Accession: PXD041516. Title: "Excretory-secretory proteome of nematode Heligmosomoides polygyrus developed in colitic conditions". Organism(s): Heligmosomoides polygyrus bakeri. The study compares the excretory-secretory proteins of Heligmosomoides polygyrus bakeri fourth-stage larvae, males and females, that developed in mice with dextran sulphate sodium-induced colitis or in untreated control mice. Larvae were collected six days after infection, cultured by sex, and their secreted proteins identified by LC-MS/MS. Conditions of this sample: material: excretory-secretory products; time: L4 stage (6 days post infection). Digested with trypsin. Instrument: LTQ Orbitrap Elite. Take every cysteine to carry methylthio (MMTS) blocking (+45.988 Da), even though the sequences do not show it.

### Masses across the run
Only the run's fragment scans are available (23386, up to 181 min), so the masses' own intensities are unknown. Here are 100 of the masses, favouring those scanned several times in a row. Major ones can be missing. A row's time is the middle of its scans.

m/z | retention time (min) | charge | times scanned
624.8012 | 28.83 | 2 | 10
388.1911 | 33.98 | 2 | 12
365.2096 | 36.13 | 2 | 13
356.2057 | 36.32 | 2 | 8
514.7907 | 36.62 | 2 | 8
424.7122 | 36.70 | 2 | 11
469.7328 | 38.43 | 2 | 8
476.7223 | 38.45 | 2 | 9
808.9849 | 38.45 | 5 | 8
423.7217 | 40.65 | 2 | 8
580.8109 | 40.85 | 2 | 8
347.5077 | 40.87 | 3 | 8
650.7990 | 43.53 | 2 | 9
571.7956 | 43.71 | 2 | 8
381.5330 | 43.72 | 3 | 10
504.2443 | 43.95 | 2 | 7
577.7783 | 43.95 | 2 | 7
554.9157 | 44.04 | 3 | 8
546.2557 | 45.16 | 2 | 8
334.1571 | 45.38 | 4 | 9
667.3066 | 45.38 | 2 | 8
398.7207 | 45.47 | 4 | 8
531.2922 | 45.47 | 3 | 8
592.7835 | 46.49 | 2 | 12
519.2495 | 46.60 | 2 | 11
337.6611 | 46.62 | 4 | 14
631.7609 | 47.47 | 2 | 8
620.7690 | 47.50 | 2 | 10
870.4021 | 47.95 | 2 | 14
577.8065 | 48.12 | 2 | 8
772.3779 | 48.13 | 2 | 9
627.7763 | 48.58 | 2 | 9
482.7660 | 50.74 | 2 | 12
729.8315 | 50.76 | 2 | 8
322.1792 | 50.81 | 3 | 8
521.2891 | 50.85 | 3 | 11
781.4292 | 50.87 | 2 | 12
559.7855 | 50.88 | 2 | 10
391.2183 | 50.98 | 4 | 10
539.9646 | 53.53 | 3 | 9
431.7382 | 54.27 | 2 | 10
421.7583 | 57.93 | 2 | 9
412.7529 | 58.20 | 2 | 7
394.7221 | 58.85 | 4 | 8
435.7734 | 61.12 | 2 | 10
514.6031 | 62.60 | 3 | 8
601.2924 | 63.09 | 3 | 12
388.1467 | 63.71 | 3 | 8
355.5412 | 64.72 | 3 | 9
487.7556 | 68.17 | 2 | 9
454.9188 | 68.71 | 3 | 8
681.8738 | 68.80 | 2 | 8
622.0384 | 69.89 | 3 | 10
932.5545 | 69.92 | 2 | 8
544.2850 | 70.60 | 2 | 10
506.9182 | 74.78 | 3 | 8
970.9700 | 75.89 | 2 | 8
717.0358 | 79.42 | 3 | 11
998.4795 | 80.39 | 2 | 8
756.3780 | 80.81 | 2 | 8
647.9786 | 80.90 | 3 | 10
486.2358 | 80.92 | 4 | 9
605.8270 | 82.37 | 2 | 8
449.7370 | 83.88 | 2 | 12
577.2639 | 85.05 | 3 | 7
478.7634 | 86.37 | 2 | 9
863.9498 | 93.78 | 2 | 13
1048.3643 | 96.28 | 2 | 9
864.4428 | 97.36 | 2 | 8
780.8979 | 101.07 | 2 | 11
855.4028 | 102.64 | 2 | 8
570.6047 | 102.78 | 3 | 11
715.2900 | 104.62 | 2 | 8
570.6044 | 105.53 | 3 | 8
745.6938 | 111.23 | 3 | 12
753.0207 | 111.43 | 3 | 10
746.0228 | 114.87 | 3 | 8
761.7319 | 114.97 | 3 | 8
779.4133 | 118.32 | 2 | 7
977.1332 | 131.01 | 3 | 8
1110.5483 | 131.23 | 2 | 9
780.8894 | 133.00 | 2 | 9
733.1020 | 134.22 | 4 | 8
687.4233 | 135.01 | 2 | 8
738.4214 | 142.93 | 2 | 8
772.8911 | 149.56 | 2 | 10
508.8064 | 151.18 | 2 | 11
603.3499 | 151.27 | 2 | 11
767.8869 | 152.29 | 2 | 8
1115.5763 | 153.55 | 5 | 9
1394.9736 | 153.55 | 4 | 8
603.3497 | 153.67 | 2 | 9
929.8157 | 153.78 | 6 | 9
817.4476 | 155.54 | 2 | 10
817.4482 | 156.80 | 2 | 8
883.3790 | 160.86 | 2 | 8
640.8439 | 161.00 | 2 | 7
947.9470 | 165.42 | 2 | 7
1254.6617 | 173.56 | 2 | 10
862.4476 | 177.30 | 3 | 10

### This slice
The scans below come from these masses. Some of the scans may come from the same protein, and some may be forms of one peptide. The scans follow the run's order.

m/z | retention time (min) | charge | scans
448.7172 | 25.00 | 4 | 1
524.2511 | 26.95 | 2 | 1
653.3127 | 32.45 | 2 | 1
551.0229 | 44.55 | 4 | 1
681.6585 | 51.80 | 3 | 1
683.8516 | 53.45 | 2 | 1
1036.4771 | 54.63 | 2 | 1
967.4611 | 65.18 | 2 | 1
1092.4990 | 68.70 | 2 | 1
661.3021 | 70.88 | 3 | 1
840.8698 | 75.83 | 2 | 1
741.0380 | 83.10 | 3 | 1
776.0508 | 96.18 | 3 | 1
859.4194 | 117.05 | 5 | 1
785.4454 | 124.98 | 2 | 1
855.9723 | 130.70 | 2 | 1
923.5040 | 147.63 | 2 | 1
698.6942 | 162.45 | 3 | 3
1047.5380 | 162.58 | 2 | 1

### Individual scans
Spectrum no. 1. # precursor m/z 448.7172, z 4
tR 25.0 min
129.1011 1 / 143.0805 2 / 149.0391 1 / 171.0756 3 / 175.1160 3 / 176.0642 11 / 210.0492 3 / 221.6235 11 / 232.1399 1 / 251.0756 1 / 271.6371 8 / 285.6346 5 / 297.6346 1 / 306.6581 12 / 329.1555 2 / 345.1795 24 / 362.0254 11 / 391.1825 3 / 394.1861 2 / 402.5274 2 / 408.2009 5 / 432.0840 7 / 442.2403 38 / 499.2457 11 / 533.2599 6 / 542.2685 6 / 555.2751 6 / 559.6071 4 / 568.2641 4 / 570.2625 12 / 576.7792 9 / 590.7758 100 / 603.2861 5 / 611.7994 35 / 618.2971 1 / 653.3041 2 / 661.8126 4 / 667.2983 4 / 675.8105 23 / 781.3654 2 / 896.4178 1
Peptide call: none found

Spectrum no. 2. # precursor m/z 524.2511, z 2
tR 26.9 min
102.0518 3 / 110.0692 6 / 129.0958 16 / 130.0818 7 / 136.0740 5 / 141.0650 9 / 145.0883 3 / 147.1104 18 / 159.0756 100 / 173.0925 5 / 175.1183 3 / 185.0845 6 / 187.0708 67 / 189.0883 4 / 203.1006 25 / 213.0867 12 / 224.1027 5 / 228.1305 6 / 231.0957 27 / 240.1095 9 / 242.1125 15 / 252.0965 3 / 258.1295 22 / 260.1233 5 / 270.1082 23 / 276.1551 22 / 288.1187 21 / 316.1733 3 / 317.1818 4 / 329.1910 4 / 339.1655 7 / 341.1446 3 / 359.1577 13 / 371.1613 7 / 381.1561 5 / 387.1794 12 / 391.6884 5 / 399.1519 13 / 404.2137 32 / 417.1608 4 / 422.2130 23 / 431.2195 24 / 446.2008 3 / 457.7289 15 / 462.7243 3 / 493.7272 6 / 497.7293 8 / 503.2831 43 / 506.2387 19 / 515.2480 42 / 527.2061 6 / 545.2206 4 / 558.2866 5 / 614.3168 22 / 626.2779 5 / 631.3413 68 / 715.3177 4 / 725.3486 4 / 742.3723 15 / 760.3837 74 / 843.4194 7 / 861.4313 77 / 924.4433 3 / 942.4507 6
Peptide call: DATEQVQEK (99%)
Source protein: KH_dom_type_1 domain-containing protein (A0A8L8Q7T5)
Fragment ions: 147.1104 y1, 159.0756 a2, 173.0925 internal AT, 187.0708 b2, 203.1006 internal TE-28, 213.0867 internal TE-18, 231.0957 internal TE, 260.1233 a3, 270.1082 b3-18, 276.1551 y2, 288.1187 b3, 316.1733 y5(2+), 341.1446 internal TEQ-18, 359.1577 internal TEQ, 399.1519 b4-18, 404.2137 y3, 417.1608 b4, 422.2130 y7-18(2+), 431.2195 y7(2+), 457.7289 y8-18(2+), 503.2831 y4, 515.2480 parent-18(2+), 527.2061 b5-18, 545.2206 b5, 614.3168 y5-17, 626.2779 b6-18, 631.3413 y5, 742.3723 y6-18, 760.3837 y6, 843.4194 y7-18, 861.4313 y7

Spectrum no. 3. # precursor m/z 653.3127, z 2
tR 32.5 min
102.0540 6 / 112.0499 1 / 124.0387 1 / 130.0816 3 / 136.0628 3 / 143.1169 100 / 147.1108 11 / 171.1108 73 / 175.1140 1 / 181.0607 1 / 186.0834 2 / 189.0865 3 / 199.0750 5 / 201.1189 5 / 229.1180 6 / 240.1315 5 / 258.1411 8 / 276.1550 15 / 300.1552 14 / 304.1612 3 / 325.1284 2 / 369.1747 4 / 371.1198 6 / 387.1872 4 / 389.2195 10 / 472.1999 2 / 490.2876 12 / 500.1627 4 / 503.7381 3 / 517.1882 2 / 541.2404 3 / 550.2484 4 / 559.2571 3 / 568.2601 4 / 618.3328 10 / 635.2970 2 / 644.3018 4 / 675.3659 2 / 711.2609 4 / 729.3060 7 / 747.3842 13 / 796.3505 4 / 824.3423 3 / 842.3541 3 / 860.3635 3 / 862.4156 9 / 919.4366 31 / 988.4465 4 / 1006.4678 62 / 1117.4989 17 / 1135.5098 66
Peptide call: AVESGDEQTIEK (99%)
Source protein: KH_dom_type_1 domain-containing protein (A0A8L8Q7T5)
Fragment ions: 102.0540 imm E, 143.1169 a2, 147.1108 y1, 171.1108 b2, 229.1180 internal VE, 258.1411 y2-18, 276.1550 y2, 300.1552 b3, 369.1747 b4-18, 387.1872 b4, 490.2876 y4, 503.7381 y9(2+), 559.2571 y10-18(2+), 568.2601 y10(2+), 644.3018 parent-18(2+), 747.3842 y6, 862.4156 y7, 919.4366 y8, 1006.4678 y9, 1117.4989 y10-18, 1135.5098 y10

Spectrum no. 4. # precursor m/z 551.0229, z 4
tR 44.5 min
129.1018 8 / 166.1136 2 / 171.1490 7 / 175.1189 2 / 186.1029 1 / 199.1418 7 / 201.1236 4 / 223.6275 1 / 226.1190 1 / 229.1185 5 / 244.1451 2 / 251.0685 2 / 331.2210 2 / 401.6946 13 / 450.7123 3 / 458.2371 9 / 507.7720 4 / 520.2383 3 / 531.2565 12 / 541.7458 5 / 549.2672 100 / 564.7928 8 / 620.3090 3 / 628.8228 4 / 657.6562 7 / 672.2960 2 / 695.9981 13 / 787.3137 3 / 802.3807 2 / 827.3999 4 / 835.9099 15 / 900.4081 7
Peptide call: LDGDKPSTEQNVLPSGDDRR with an M+2 precursor (99%)
Source protein: KH_dom_type_1 domain-containing protein (A0A8L8Q7T5)
Fragment ions: 166.1136 y2(2+), 175.1189 y1, 201.1236 a2, 223.6275 y3(2+), 229.1185 b2, 331.2210 y2, 401.6946 y7(2+), 458.2371 y8(2+), 507.7720 y9(2+), 564.7928 y10(2+), 620.3090 y11-17(2+), 628.8228 y11(2+), 657.6562 y18(3+), 695.9981 y19(3+), 802.3807 y7, 827.3999 y15-17(2+), 835.9099 y15(2+)

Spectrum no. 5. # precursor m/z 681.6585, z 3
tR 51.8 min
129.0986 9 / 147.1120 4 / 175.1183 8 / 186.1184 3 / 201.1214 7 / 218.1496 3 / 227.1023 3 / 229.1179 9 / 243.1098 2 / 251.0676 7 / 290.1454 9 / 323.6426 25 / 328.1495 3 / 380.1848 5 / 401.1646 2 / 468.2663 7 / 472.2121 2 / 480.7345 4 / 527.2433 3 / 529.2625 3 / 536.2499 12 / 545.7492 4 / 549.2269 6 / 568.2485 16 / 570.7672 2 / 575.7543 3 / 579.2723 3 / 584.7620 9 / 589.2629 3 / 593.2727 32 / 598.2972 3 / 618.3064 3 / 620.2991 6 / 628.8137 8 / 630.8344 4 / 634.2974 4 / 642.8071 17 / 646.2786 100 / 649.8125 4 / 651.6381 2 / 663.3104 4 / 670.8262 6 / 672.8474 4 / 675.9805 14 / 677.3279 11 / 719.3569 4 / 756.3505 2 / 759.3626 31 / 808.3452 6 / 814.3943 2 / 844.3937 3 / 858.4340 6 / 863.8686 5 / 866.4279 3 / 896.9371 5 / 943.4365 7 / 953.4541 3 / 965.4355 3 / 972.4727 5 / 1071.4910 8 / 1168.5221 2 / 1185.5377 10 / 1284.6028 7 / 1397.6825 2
Peptide call: LDGDKPSTEQNVLPSGDDR (99%)
Source protein: KH_dom_type_1 domain-containing protein (A0A8L8Q7T5)
Fragment ions: 175.1183 y1, 201.1214 a2, 229.1179 b2, 243.1098 internal QN, 290.1454 y2, 323.6426 y6(2+), 380.1848 y7(2+), 401.1646 b4, 527.2433 b10-18(2+), 529.2625 b5, 536.2499 b10(2+), 549.2269 y5, 584.7620 b11-17(2+), 593.2727 b11(2+), 634.2974 b12-17(2+), 642.8071 b12(2+), 646.2786 y6, 675.9805 parent-17(3+), 759.3626 y7, 814.3943 b8, 858.4340 y8, 943.4365 b9, 965.4355 y18(2+), 972.4727 y9, 1071.4910 b10, 1185.5377 b11, 1284.6028 b12, 1397.6825 b13

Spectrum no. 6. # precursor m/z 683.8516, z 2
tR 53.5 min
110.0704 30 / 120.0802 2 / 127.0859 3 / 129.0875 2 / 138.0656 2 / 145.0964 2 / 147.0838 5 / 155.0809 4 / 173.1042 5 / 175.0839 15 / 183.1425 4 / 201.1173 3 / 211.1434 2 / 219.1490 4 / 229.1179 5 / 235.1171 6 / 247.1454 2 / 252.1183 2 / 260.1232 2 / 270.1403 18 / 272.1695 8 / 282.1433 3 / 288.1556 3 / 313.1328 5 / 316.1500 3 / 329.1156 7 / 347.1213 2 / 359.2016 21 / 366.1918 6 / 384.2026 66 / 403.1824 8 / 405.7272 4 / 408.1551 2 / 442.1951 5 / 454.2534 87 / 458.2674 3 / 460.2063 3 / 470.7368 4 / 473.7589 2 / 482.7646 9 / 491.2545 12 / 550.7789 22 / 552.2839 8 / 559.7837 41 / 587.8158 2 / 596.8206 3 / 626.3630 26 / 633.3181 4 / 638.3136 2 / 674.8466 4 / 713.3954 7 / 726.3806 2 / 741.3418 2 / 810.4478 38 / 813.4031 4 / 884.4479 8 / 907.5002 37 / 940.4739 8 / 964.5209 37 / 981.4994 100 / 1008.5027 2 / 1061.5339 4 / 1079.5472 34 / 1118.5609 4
Peptide call: SSIDGPPSPAVSPR (99%)
Source protein: KH_dom_type_1 domain-containing protein (A0A8L8Q7T5)
Fragment ions: 127.0859 internal GP-28, 155.0809 internal GP, 229.1179 internal ID, 272.1695 y2, 282.1433 internal PPS, 288.1556 b3, 316.1500 internal SID, 359.2016 y3, 403.1824 b4, 405.7272 y8(2+), 442.1951 b5-18, 454.2534 y9(2+), 458.2674 y4, 460.2063 b5, 473.7589 y10-18(2+), 482.7646 y10(2+), 587.8158 y12-18(2+), 596.8206 y12(2+), 626.3630 y6, 674.8466 parent-18(2+), 713.3954 y7, 741.3418 b8, 810.4478 y8, 907.5002 y9, 964.5209 y10, 1008.5027 b11, 1061.5339 y11-18, 1079.5472 y11

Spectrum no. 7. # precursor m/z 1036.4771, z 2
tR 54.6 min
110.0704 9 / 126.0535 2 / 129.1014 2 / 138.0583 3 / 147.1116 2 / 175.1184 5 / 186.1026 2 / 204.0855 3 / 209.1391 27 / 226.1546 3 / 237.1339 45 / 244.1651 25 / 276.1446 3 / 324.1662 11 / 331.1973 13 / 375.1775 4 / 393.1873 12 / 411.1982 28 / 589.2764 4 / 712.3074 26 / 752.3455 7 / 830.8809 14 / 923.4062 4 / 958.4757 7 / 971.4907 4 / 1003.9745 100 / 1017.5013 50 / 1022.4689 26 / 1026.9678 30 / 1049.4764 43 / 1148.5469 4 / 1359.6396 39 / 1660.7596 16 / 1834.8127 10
Peptide call: HVSSP[+15.9949]GMPNVPAEYEESPK with an M+1 precursor (75%); HVSSPGM[+15.9949]PNVPAEYEESPK with an M+1 precursor (25%)
Source protein: KH_dom_type_1 domain-containing protein (A0A8L8Q7T5)
Fragment ions (best match): 110.0704 imm H, 129.1014 y1-18, 147.1116 y1, 209.1391 a2, 226.1546 y2-18, 237.1339 b2, 244.1651 y2, 324.1662 b3, 331.1973 y3, 393.1873 b4-18, 411.1982 b4, 589.2764 y5, 712.3074 b7, 752.3455 y6, 830.8809 y15(2+), 923.4062 b9, 1022.4689 b10, 1026.9678 parent-18(2+), 1049.4764 y9, 1148.5469 y10, 1359.6396 y12, 1660.7596 y15, 1834.8127 y17

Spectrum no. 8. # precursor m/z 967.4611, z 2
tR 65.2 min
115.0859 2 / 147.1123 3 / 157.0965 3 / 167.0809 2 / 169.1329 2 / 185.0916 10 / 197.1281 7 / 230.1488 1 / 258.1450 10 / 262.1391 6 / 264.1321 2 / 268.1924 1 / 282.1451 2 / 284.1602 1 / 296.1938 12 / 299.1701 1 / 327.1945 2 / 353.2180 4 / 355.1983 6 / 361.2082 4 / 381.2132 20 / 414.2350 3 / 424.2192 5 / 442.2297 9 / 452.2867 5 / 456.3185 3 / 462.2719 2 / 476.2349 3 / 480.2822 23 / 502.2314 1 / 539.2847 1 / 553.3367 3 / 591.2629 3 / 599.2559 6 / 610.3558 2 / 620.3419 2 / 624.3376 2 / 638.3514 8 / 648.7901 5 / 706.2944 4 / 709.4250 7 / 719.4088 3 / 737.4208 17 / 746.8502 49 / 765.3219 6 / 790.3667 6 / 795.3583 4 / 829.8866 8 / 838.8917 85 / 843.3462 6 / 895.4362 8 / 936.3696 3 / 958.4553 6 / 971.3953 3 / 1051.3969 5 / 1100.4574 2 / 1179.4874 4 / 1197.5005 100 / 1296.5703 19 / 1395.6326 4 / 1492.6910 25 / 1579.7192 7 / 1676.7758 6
Peptide call: SGLPSPVVPEQHDDDVDK (99%)
Source protein: KH_dom_type_1 domain-containing protein (A0A8L8Q7T5)
Fragment ions: 147.1123 y1, 157.0965 internal PS-28, 167.0809 internal PS-18, 169.1329 internal PV-28, 185.0916 internal PS, 197.1281 internal PV, 230.1488 a3, 258.1450 b3, 262.1391 y2, 264.1321 internal PSP-18, 282.1451 internal PSP, 284.1602 internal SPV, 355.1983 b4, 361.2082 y3, 381.2132 internal PSPV, 414.2350 a5, 424.2192 b5-18, 442.2297 b5, 476.2349 y4, 480.2822 internal PSPVV, 539.2847 b6, 591.2629 y5, 599.2559 y10(2+), 610.3558 a7, 620.3419 b7-18, 638.3514 b7, 648.7901 y11(2+), 706.2944 y6, 709.4250 a8, 719.4088 b8-18, 737.4208 b8, 746.8502 y13(2+), 790.3667 y14(2+), 829.8866 y15-18(2+), 838.8917 y15(2+), 843.3462 y7, 895.4362 y16(2+), 958.4553 parent-18(2+), 971.3953 y8, 1100.4574 y9, 1179.4874 y10-18, 1197.5005 y10, 1296.5703 y11, 1395.6326 y12, 1492.6910 y13, 1579.7192 y14, 1676.7758 y15

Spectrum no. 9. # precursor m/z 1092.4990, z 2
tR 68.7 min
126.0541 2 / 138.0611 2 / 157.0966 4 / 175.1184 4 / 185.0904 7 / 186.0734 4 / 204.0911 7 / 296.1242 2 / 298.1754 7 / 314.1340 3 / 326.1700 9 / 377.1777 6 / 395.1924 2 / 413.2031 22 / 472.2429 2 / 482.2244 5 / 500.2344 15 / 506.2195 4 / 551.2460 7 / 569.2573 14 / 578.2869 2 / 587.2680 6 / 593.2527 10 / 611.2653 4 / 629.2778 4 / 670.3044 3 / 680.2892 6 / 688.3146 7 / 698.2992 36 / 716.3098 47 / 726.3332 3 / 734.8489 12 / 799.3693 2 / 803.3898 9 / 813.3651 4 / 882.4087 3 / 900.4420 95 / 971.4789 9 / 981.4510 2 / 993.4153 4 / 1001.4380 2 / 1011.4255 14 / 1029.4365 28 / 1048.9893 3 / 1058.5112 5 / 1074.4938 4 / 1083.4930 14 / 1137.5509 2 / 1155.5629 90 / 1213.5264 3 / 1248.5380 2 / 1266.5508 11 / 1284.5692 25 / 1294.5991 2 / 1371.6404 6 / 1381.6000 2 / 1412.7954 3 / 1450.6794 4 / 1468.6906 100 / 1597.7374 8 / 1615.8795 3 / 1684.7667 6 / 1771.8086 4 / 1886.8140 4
Peptide call: SPIDSSEPSEPSAPPLSESDR (99%)
Source protein: KH_dom_type_1 domain-containing protein (A0A8L8Q7T5)
Fragment ions: 157.0966 a2, 175.1184 y1, 185.0904 b2, 296.1242 internal SEP-18, 298.1754 b3, 314.1340 internal SEP, 326.1700 internal PID, 377.1777 y3, 395.1924 b4-18, 413.2031 b4, 472.2429 a5, 482.2244 b5-18, 500.2344 b5, 506.2195 y4, 569.2573 b6-18, 578.2869 y11(2+), 587.2680 b6, 593.2527 y5, 629.2778 internal PIDSSE, 688.3146 a7, 698.2992 b7-18, 716.3098 b7, 726.3332 y14-17(2+), 734.8489 y14(2+), 799.3693 y15(2+), 803.3898 y7, 813.3651 b8, 900.4420 y8, 971.4789 y9, 1001.4380 a10, 1011.4255 b10-18, 1029.4365 b10, 1048.9893 y20(2+), 1058.5112 y10, 1083.4930 parent-18(2+), 1137.5509 y11-18, 1155.5629 y11, 1213.5264 b12, 1266.5508 b13-18, 1284.5692 b13, 1371.6404 y13, 1381.6000 b14, 1450.6794 y14-18, 1468.6906 y14, 1597.7374 y15, 1684.7667 y16, 1771.8086 y17, 1886.8140 y18

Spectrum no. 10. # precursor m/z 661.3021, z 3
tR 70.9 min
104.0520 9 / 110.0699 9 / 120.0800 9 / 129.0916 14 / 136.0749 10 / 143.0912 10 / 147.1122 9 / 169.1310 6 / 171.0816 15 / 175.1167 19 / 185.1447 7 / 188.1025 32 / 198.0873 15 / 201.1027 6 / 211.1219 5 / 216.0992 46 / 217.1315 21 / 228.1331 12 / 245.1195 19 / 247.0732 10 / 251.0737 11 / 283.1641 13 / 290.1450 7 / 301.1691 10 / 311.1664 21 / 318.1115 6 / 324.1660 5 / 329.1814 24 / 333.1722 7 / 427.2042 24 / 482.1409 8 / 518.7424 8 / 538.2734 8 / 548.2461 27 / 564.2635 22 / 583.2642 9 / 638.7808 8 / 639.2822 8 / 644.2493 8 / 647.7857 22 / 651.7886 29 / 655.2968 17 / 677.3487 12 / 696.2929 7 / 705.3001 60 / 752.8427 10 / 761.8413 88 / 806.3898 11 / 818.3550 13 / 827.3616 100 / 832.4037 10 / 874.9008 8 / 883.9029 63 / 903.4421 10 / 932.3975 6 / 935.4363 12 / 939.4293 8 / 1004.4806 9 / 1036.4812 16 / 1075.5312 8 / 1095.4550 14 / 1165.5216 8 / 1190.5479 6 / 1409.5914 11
Peptide call: NTLMLDEETEELHHDR (99%)
Source protein: HTH cro/C1-type domain-containing protein (HPBE_LOCUS2781, A0A183F9D8)
Fragment ions: 104.0520 imm M, 110.0699 imm H, 175.1167 y1, 188.1025 a2, 198.0873 b2-18, 216.0992 b2, 290.1450 y2, 329.1814 b3, 427.2042 y3, 518.7424 y8(2+), 564.2635 y4, 583.2642 y9(2+), 638.7808 y10-18(2+), 639.2822 y10-18(2+) 13C, 647.7857 y10(2+), 655.2968 parent-18(3+), 677.3487 y5, 696.2929 y11-18(2+), 705.3001 y11(2+), 752.8427 y12-18(2+), 761.8413 y12(2+), 806.3898 y6, 818.3550 y13-18(2+), 827.3616 y13(2+), 874.9008 y14-18(2+), 883.9029 y14(2+), 935.4363 y7, 1036.4812 y8, 1165.5216 y9, 1409.5914 y11

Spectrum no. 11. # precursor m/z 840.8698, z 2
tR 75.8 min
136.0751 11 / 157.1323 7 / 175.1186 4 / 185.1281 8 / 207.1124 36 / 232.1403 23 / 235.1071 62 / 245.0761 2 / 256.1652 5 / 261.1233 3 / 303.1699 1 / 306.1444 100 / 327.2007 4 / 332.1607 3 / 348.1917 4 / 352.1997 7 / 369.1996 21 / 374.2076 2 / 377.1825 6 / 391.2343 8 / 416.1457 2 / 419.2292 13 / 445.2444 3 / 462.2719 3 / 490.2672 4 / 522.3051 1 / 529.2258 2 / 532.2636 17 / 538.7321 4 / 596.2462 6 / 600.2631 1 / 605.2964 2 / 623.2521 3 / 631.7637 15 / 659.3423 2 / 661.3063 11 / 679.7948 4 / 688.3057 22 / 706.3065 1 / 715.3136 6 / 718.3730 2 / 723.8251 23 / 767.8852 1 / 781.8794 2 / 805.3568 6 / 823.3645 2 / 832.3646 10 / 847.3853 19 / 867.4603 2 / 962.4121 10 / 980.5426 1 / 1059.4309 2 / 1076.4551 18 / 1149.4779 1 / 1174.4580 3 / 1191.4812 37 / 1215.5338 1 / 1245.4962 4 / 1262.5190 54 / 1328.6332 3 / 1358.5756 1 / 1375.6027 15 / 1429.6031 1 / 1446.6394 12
Peptide call: AYALADNDWEYHGR (99%)
Source protein: Sushi domain-containing protein (HPBE_LOCUS4419, A0A183FDQ8)
Fragment ions: 136.0751 imm Y, 157.1323 internal AL-28, 175.1186 y1, 185.1281 internal AL, 207.1124 a2, 232.1403 y2, 235.1071 b2, 256.1652 internal ALA, 306.1444 b3, 348.1917 internal YAL, 369.1996 y3, 391.2343 a4, 419.2292 b4, 462.2719 a5, 490.2672 b5, 532.2636 y4, 538.7321 y8(2+), 596.2462 y9(2+), 605.2964 b6, 623.2521 y10-17(2+), 631.7637 y10(2+), 661.3063 y5, 679.7948 y11-17(2+), 688.3057 y11(2+), 715.3136 y12-17(2+), 723.8251 y12(2+), 805.3568 y13(2+), 832.3646 parent-17(2+), 847.3853 y6, 962.4121 y7, 1059.4309 y8-17, 1076.4551 y8, 1149.4779 b10, 1174.4580 y9-17, 1191.4812 y9, 1245.4962 y10-17, 1262.5190 y10, 1358.5756 y11-17, 1375.6027 y11, 1429.6031 y12-17, 1446.6394 y12

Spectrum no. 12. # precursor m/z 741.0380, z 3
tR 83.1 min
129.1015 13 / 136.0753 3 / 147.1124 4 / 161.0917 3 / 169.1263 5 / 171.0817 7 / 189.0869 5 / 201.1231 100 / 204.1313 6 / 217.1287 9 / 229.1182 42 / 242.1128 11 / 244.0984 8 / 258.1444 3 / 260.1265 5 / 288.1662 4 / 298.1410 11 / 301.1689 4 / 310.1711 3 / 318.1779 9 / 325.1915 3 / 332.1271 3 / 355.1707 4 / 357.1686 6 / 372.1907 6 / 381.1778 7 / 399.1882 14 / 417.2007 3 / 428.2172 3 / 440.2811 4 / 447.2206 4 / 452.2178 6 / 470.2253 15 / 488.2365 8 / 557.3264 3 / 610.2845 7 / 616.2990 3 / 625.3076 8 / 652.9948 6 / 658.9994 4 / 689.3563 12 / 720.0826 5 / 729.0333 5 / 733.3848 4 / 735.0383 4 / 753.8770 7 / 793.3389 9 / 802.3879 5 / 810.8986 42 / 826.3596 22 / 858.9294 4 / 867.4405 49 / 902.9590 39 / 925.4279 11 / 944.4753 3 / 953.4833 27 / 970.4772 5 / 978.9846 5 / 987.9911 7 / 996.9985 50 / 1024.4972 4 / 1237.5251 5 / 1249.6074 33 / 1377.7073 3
Peptide call: DLSTAINEKPQVVSEYENGK (99%)
Source protein: HTH cro/C1-type domain-containing protein (HPBE_LOCUS2781, A0A183F9D8)
Fragment ions: 129.1015 y1-18, 136.0753 imm Y, 147.1124 y1, 161.0917 internal ST-28, 189.0869 internal ST, 201.1231 a2, 229.1182 b2, 242.1128 internal STA-18, 258.1444 internal EK, 260.1265 internal STA, 298.1410 b3-18, 318.1779 y3, 372.1907 internal NEK, 399.1882 b4-18, 417.2007 b4, 428.2172 internal AINE, 447.2206 y4, 470.2253 b5-18, 488.2365 b5, 610.2845 y5, 616.2990 y11-18(2+), 625.3076 y11(2+), 689.3563 y12(2+), 733.3848 b14-17(2+), 735.0383 parent-18(3+), 753.8770 y13(2+), 802.3879 y14-17(2+), 810.8986 y14(2+), 826.3596 y7, 858.9294 y15-17(2+), 867.4405 y15(2+), 902.9590 y16(2+), 925.4279 y8, 944.4753 y17-18(2+), 953.4833 y17(2+), 987.9911 y18-18(2+), 996.9985 y18(2+), 1024.4972 y9, 1249.6074 y11, 1377.7073 y12

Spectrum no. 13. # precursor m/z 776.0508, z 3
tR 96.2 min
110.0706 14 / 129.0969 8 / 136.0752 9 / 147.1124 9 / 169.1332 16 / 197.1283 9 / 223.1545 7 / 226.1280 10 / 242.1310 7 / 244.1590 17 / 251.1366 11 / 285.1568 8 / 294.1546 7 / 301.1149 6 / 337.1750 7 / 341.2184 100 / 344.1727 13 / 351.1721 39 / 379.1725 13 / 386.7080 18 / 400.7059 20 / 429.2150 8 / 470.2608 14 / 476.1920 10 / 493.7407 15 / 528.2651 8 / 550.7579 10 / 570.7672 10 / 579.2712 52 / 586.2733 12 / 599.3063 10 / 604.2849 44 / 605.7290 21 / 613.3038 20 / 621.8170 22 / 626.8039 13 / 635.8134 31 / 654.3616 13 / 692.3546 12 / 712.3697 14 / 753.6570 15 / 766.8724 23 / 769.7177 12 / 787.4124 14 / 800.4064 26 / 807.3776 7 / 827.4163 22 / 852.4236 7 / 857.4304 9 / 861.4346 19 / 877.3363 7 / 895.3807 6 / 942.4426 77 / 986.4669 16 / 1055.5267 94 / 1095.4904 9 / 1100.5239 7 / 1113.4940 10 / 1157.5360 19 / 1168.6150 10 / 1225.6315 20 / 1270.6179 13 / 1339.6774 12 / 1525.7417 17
Peptide call: GPHSPQPVGENGLLDDLEEPPK with an M+1 precursor (99%)
Source protein: KH_dom_type_1 domain-containing protein (A0A8L8Q7T5)
Fragment ions: 110.0706 imm H, 147.1124 y1, 169.1332 internal PV-28, 197.1283 internal PV, 285.1568 internal NGL, 301.1149 internal GEN, 341.2184 y3, 351.1721 b7(2+), 379.1725 b4, 400.7059 b8(2+), 429.2150 b9(2+), 470.2608 y4, 493.7407 b10(2+), 528.2651 y9(2+), 550.7579 b11(2+), 579.2712 b12(2+), 586.2733 b6-18, 599.3063 y5, 604.2849 b6, 626.8039 b13-18(2+), 635.8134 b13(2+), 692.3546 b14(2+), 769.7177 parent-18(3+), 800.4064 b8, 807.3776 b16(2+), 827.4163 y7, 852.4236 y16-18(2+), 857.4304 b9, 861.4346 y16(2+), 942.4426 y8, 986.4669 b10, 1055.5267 y9, 1157.5360 b12, 1168.6150 y10, 1225.6315 y11, 1270.6179 b13, 1339.6774 y12, 1525.7417 y14

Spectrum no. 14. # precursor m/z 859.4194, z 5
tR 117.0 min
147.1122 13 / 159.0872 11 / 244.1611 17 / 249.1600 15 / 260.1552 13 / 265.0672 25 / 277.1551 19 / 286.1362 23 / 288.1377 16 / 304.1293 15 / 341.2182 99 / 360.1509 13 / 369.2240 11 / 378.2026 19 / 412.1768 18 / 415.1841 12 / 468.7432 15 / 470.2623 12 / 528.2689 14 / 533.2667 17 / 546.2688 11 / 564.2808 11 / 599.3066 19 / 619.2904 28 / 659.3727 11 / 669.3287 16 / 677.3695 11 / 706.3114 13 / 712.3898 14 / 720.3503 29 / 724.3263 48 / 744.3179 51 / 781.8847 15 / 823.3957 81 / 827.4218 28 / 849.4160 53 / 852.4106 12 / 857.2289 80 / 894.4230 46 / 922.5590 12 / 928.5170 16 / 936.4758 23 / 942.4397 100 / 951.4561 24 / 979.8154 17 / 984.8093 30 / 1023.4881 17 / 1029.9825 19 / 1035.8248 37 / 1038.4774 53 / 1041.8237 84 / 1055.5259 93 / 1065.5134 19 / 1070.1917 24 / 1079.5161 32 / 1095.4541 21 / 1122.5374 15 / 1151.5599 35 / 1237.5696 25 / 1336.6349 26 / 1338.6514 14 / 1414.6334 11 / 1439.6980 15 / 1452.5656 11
Peptide call: ETHAADVVLEGDVPEEFKGPHSPQPVGENGLLDDLEEPPK with an M+2 precursor (55%); ETHAADVVLEGDVPEEFKGPHSPQPVGEN[+0.9840]GLLDDLEEPPK with an M+1 precursor (35%); none of these (10%)
Source protein: KH_dom_type_1 domain-containing protein (A0A8L8Q7T5)
Fragment ions (best match): 147.1122 y1, 244.1611 y2, 304.1293 b6-18(2+), 341.2182 y3, 415.1841 internal LEGD, 468.7432 b9(2+), 470.2623 y4, 528.2689 y9(2+), 533.2667 b10(2+), 599.3066 y5, 619.2904 b12(2+), 706.3114 b7-18, 712.3898 y6, 724.3263 b7, 781.8847 b15(2+), 823.3957 b8, 827.4218 y7, 936.4758 b9, 942.4397 y8, 984.8093 b28(3+), 1041.8237 b30(3+), 1055.5259 y9, 1065.5134 b10, 1079.5161 b31(3+), 1122.5374 b11, 1237.5696 b12, 1336.6349 b13

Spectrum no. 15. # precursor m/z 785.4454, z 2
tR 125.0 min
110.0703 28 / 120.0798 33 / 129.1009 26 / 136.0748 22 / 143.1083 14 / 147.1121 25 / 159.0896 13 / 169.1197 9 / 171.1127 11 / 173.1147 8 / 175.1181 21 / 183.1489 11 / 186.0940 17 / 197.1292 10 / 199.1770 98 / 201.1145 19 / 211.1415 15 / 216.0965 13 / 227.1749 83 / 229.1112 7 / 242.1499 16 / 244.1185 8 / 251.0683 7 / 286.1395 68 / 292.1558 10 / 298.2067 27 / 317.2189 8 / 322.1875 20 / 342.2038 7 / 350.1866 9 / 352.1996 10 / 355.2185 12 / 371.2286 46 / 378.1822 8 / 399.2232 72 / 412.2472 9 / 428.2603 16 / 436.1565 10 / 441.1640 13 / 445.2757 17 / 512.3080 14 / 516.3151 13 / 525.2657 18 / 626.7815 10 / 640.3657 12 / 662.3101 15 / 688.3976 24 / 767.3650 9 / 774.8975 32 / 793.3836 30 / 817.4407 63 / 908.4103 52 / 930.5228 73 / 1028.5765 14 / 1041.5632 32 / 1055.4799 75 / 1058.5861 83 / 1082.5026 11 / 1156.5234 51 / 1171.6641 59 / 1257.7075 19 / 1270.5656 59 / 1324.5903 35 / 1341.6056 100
Peptide call: GLDIIQLETAAGAAVK (99%)
Source protein: UTP--glucose-1-phosphate uridylyltransferase (A0A183F899)
Fragment ions: 129.1009 y1-18, 147.1121 y1, 171.1127 b2, 242.1499 internal AAV, 286.1395 b3, 317.2189 y3, 342.2038 internal LDI, 371.2286 y4-17, 399.2232 b4, 445.2757 y5, 512.3080 b5, 516.3151 y6, 640.3657 b6, 688.3976 y8, 817.4407 y9, 930.5228 y10, 1041.5632 y11-17, 1058.5861 y11, 1171.6641 y12

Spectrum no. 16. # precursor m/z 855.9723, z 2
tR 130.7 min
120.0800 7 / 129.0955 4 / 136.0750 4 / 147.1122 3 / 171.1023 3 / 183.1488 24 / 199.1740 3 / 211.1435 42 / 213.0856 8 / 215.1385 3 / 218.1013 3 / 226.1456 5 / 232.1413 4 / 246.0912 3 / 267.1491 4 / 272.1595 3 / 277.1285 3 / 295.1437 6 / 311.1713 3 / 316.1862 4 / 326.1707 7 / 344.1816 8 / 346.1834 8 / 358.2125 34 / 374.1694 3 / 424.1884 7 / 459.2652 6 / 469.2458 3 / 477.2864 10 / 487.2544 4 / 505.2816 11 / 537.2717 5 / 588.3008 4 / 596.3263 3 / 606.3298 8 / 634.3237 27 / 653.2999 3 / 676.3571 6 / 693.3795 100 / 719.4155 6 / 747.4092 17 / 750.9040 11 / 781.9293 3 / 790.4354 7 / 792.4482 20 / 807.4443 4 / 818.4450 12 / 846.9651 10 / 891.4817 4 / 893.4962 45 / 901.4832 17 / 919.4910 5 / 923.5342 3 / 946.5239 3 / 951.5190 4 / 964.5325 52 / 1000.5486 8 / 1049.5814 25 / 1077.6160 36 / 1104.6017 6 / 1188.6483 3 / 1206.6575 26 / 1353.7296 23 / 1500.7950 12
Peptide call: PLFFELATVPHLNGR (99%)
Source protein: KH_dom_type_1 domain-containing protein (A0A8L8Q7T5)
Fragment ions: 120.0800 imm F, 183.1488 a2, 211.1435 b2, 232.1413 y2, 267.1491 internal FF-28, 272.1595 internal ATV, 295.1437 internal FF, 346.1834 y3, 358.2125 b3, 424.1884 internal FFE, 459.2652 y4, 477.2864 a4, 505.2816 b4, 537.2717 internal LFFE, 596.3263 y5, 606.3298 a5, 634.3237 b5, 676.3571 y6-17, 693.3795 y6, 719.4155 a6, 747.4092 b6, 750.9040 y13(2+), 792.4482 y7, 807.4443 y14(2+), 818.4450 b7, 846.9651 parent-18(2+), 893.4962 y8, 901.4832 b8-18, 919.4910 b8, 946.5239 y9-18, 964.5325 y9, 1000.5486 b9-18, 1077.6160 y10, 1188.6483 y11-18, 1206.6575 y11, 1353.7296 y12, 1500.7950 y13

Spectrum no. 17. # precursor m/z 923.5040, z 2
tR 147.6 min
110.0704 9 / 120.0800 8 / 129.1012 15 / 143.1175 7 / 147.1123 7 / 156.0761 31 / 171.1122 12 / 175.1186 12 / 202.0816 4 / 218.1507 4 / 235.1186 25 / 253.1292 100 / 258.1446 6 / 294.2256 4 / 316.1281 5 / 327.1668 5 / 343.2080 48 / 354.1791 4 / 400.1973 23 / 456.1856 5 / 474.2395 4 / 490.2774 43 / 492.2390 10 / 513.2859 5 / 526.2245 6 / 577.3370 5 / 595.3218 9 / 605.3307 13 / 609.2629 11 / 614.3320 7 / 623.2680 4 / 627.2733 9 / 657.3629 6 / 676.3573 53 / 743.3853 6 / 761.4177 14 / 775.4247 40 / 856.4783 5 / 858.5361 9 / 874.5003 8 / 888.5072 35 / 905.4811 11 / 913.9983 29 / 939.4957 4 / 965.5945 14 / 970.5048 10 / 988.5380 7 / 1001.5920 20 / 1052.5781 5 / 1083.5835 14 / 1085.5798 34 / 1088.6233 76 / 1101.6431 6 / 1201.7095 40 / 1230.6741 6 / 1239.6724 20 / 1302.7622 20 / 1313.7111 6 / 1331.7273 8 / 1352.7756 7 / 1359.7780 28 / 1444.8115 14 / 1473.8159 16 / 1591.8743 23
Peptide call: VASNNGTISLLVWFPAR with an M+1 precursor (98%)
Source protein: KH_dom_type_1 domain-containing protein (A0A8L8Q7T5)
Fragment ions: 120.0800 imm F, 143.1175 a2, 171.1122 b2, 175.1186 y1, 202.0816 internal SN, 258.1446 b3, 343.2080 y3, 354.1791 b4-18, 490.2774 y4, 526.2245 b6-17, 627.2733 b7-17, 676.3573 y5, 775.4247 y6, 888.5072 y7, 913.9983 parent-18(2+), 939.4957 b10-18, 1001.5920 y8, 1052.5781 b11-18, 1088.6233 y9, 1201.7095 y10, 1302.7622 y11, 1359.7780 y12, 1473.8159 y13

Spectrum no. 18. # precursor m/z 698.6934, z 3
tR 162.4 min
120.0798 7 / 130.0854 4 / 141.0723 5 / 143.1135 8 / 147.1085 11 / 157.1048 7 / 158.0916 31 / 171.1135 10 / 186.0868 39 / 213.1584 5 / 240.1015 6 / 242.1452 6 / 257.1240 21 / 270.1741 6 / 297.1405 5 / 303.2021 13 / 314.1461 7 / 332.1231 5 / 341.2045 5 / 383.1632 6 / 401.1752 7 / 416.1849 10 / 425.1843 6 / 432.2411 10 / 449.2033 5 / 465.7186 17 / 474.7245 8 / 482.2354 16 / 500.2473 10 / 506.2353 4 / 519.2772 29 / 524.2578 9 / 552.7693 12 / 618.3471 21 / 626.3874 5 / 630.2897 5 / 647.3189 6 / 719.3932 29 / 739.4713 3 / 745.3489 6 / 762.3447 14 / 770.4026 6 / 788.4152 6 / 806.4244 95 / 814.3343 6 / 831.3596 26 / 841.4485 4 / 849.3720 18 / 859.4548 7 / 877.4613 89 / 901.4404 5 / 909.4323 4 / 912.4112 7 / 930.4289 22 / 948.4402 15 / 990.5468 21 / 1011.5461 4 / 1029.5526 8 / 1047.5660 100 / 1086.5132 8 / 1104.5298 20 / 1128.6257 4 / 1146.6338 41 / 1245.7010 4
Peptide call: NAAGSVFDSVVGLASTVSEGVK (99%)
Source protein: KH_dom_type_1 domain-containing protein (A0A8L8Q7T5)
Fragment ions: 120.0798 imm F, 130.0854 y1-17, 158.0916 a2, 171.1135 internal GL, 186.0868 b2, 257.1240 b3, 303.2021 y3, 314.1461 b4, 383.1632 b5-18, 401.1752 b5, 432.2411 y4, 449.2033 internal SVFD, 482.2354 b6-18, 500.2473 b6, 519.2772 y5, 618.3471 y6, 630.2897 b7-17, 647.3189 b7, 719.3932 y7, 762.3447 b8, 788.4152 y8-18, 806.4244 y8, 831.3596 b9-18, 849.3720 b9, 859.4548 y9-18, 877.4613 y9, 930.4289 b10-18, 948.4402 b10, 990.5468 y10, 1029.5526 y11-18, 1047.5660 y11, 1086.5132 b12-18, 1104.5298 b12, 1128.6257 y12-18, 1146.6338 y12, 1245.7010 y13

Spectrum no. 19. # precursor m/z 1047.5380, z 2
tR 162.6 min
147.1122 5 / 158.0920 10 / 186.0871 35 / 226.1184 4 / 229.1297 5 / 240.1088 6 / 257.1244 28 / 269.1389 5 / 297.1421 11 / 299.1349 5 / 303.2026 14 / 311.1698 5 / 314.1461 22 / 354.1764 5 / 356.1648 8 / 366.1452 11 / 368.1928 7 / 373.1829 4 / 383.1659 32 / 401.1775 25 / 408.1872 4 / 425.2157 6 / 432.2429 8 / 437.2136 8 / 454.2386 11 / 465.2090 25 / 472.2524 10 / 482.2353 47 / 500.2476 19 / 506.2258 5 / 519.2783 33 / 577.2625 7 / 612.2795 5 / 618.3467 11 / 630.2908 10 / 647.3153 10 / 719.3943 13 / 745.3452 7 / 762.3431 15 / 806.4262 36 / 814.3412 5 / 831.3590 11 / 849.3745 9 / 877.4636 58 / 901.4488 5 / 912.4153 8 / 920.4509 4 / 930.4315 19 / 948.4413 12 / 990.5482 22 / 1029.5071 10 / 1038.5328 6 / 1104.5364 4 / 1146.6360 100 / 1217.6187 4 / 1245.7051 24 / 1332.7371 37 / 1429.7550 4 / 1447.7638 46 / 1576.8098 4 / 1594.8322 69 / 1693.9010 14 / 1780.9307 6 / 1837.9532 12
Same neutral mass as scan 18, at another charge and at about the same time. The peaks in common include that scan's y5, y6, y7, y8, y9, y10, y12 and y13.
Peptide call: NAAGSVFDSVVGLASTVSEGVK (99%)
Source protein: KH_dom_type_1 domain-containing protein (A0A8L8Q7T5)
Fragment ions: 147.1122 y1, 158.0920 a2, 186.0871 b2, 229.1297 a3, 257.1244 b3, 303.2026 y3, 314.1461 b4, 373.1829 a5, 383.1659 b5-18, 401.1775 b5, 432.2429 y4, 472.2524 a6, 482.2353 b6-18, 500.2476 b6, 519.2783 y5, 618.3467 y6, 630.2908 b7-17, 647.3153 b7, 719.3943 y7, 762.3431 b8, 806.4262 y8, 831.3590 b9-18, 849.3745 b9, 877.4636 y9, 920.4509 a10, 930.4315 b10-18, 948.4413 b10, 990.5482 y10, 1029.5071 b11-18, 1038.5328 parent-18(2+), 1104.5364 b12, 1146.6360 y12, 1217.6187 b13, 1245.7051 y13, 1332.7371 y14, 1429.7550 y15-18, 1447.7638 y15, 1576.8098 y16-18, 1594.8322 y16, 1693.9010 y17, 1780.9307 y18, 1837.9532 y19

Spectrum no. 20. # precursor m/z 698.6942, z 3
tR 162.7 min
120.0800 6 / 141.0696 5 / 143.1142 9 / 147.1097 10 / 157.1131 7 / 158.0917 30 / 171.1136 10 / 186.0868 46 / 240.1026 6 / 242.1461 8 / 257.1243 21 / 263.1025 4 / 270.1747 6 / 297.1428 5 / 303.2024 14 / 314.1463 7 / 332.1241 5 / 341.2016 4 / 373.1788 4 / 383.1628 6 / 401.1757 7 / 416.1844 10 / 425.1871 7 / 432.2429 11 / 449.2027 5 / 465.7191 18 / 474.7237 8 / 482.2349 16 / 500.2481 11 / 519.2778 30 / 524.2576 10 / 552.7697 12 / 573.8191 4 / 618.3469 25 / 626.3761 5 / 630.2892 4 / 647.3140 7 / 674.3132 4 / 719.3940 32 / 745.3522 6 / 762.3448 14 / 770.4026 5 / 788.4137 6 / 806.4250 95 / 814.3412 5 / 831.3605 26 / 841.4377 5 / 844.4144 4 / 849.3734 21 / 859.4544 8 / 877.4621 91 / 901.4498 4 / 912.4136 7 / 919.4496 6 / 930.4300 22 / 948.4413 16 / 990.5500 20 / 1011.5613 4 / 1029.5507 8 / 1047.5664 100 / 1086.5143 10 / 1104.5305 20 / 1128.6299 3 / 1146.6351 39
Same neutral mass as scan 19, in a different charge state and at about the same time. Shared peaks include that scan's y4, y5, y6, y7, y8, y9, y10 and y12.
Peptide call: NAAGSVFDSVVGLASTVSEGVK (99%)
Source protein: KH_dom_type_1 domain-containing protein (A0A8L8Q7T5)
Fragment ions: 120.0800 imm F, 158.0917 a2, 171.1136 internal GL, 186.0868 b2, 257.1243 b3, 263.1025 internal FD, 303.2024 y3, 314.1463 b4, 383.1628 b5-18, 401.1757 b5, 432.2429 y4, 449.2027 internal SVFD, 482.2349 b6-18, 500.2481 b6, 519.2778 y5, 573.8191 y12(2+), 618.3469 y6, 630.2892 b7-17, 647.3140 b7, 719.3940 y7, 762.3448 b8, 788.4137 y8-18, 806.4250 y8, 831.3605 b9-18, 849.3734 b9, 859.4544 y9-18, 877.4621 y9, 930.4300 b10-18, 948.4413 b10, 990.5500 y10, 1029.5507 y11-18, 1047.5664 y11, 1086.5143 b12-18, 1104.5305 b12, 1128.6299 y12-18, 1146.6351 y12

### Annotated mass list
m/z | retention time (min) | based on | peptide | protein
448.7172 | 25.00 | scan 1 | not assigned | -
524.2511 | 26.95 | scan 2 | DATEQVQEK | KH_dom_type_1 domain-containing protein (A0A8L8Q7T5)
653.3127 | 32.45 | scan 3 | AVESGDEQTIEK | KH_dom_type_1 domain-containing protein (A0A8L8Q7T5)
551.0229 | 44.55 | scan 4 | LDGDKPSTEQNVLPSGDDRR with an M+2 precursor | KH_dom_type_1 domain-containing protein (A0A8L8Q7T5)
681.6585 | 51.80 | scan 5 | LDGDKPSTEQNVLPSGDDR | KH_dom_type_1 domain-containing protein (A0A8L8Q7T5)
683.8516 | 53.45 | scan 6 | SSIDGPPSPAVSPR | KH_dom_type_1 domain-containing protein (A0A8L8Q7T5)
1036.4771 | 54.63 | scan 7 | HVSSP[+15.9949]GMPNVPAEYEESPK with an M+1 precursor (site uncertain) | KH_dom_type_1 domain-containing protein (A0A8L8Q7T5)
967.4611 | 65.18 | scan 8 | SGLPSPVVPEQHDDDVDK | KH_dom_type_1 domain-containing protein (A0A8L8Q7T5)
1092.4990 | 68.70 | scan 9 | SPIDSSEPSEPSAPPLSESDR | KH_dom_type_1 domain-containing protein (A0A8L8Q7T5)
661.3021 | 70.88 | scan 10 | NTLMLDEETEELHHDR | HTH cro/C1-type domain-containing protein (A0A183F9D8)
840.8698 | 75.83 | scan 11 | AYALADNDWEYHGR | Sushi domain-containing protein (A0A183FDQ8)
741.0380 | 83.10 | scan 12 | DLSTAINEKPQVVSEYENGK | HTH cro/C1-type domain-containing protein (A0A183F9D8)
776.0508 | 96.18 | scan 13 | GPHSPQPVGENGLLDDLEEPPK with an M+1 precursor | KH_dom_type_1 domain-containing protein (A0A8L8Q7T5)
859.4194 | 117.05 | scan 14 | ETHAADVVLEGDVPEEFKGPHSPQPVGENGLLDDLEEPPK with an M+2 precursor (uncertain) | KH_dom_type_1 domain-containing protein (A0A8L8Q7T5)
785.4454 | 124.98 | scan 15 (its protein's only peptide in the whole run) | GLDIIQLETAAGAAVK | UTP--glucose-1-phosphate uridylyltransferase (A0A183F899) (rests on one peptide)
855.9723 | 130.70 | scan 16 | PLFFELATVPHLNGR | KH_dom_type_1 domain-containing protein (A0A8L8Q7T5)
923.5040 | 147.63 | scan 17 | VASNNGTISLLVWFPAR with an M+1 precursor | KH_dom_type_1 domain-containing protein (A0A8L8Q7T5)
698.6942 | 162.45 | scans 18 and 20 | NAAGSVFDSVVGLASTVSEGVK | KH_dom_type_1 domain-containing protein (A0A8L8Q7T5)
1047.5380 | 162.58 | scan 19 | NAAGSVFDSVVGLASTVSEGVK | KH_dom_type_1 domain-containing protein (A0A8L8Q7T5)

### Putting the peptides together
- Scans 2, 3, 4, 5, 6, 7, 8, 9, 13, 14, 16, 17, 18, 19 and 20: 13 peptides of KH_dom_type_1 domain-containing protein (A0A8L8Q7T5). These scans cover residues 55-83, 257-290, 316-373, 445-484, 572-602 and 682-696 of its 802 residues.
- Scans 10 and 12: 2 peptides of HTH cro/C1-type domain-containing protein (HPBE_LOCUS2781, A0A183F9D8). These scans cover residues 46-61 and 83-102 of its 123 residues.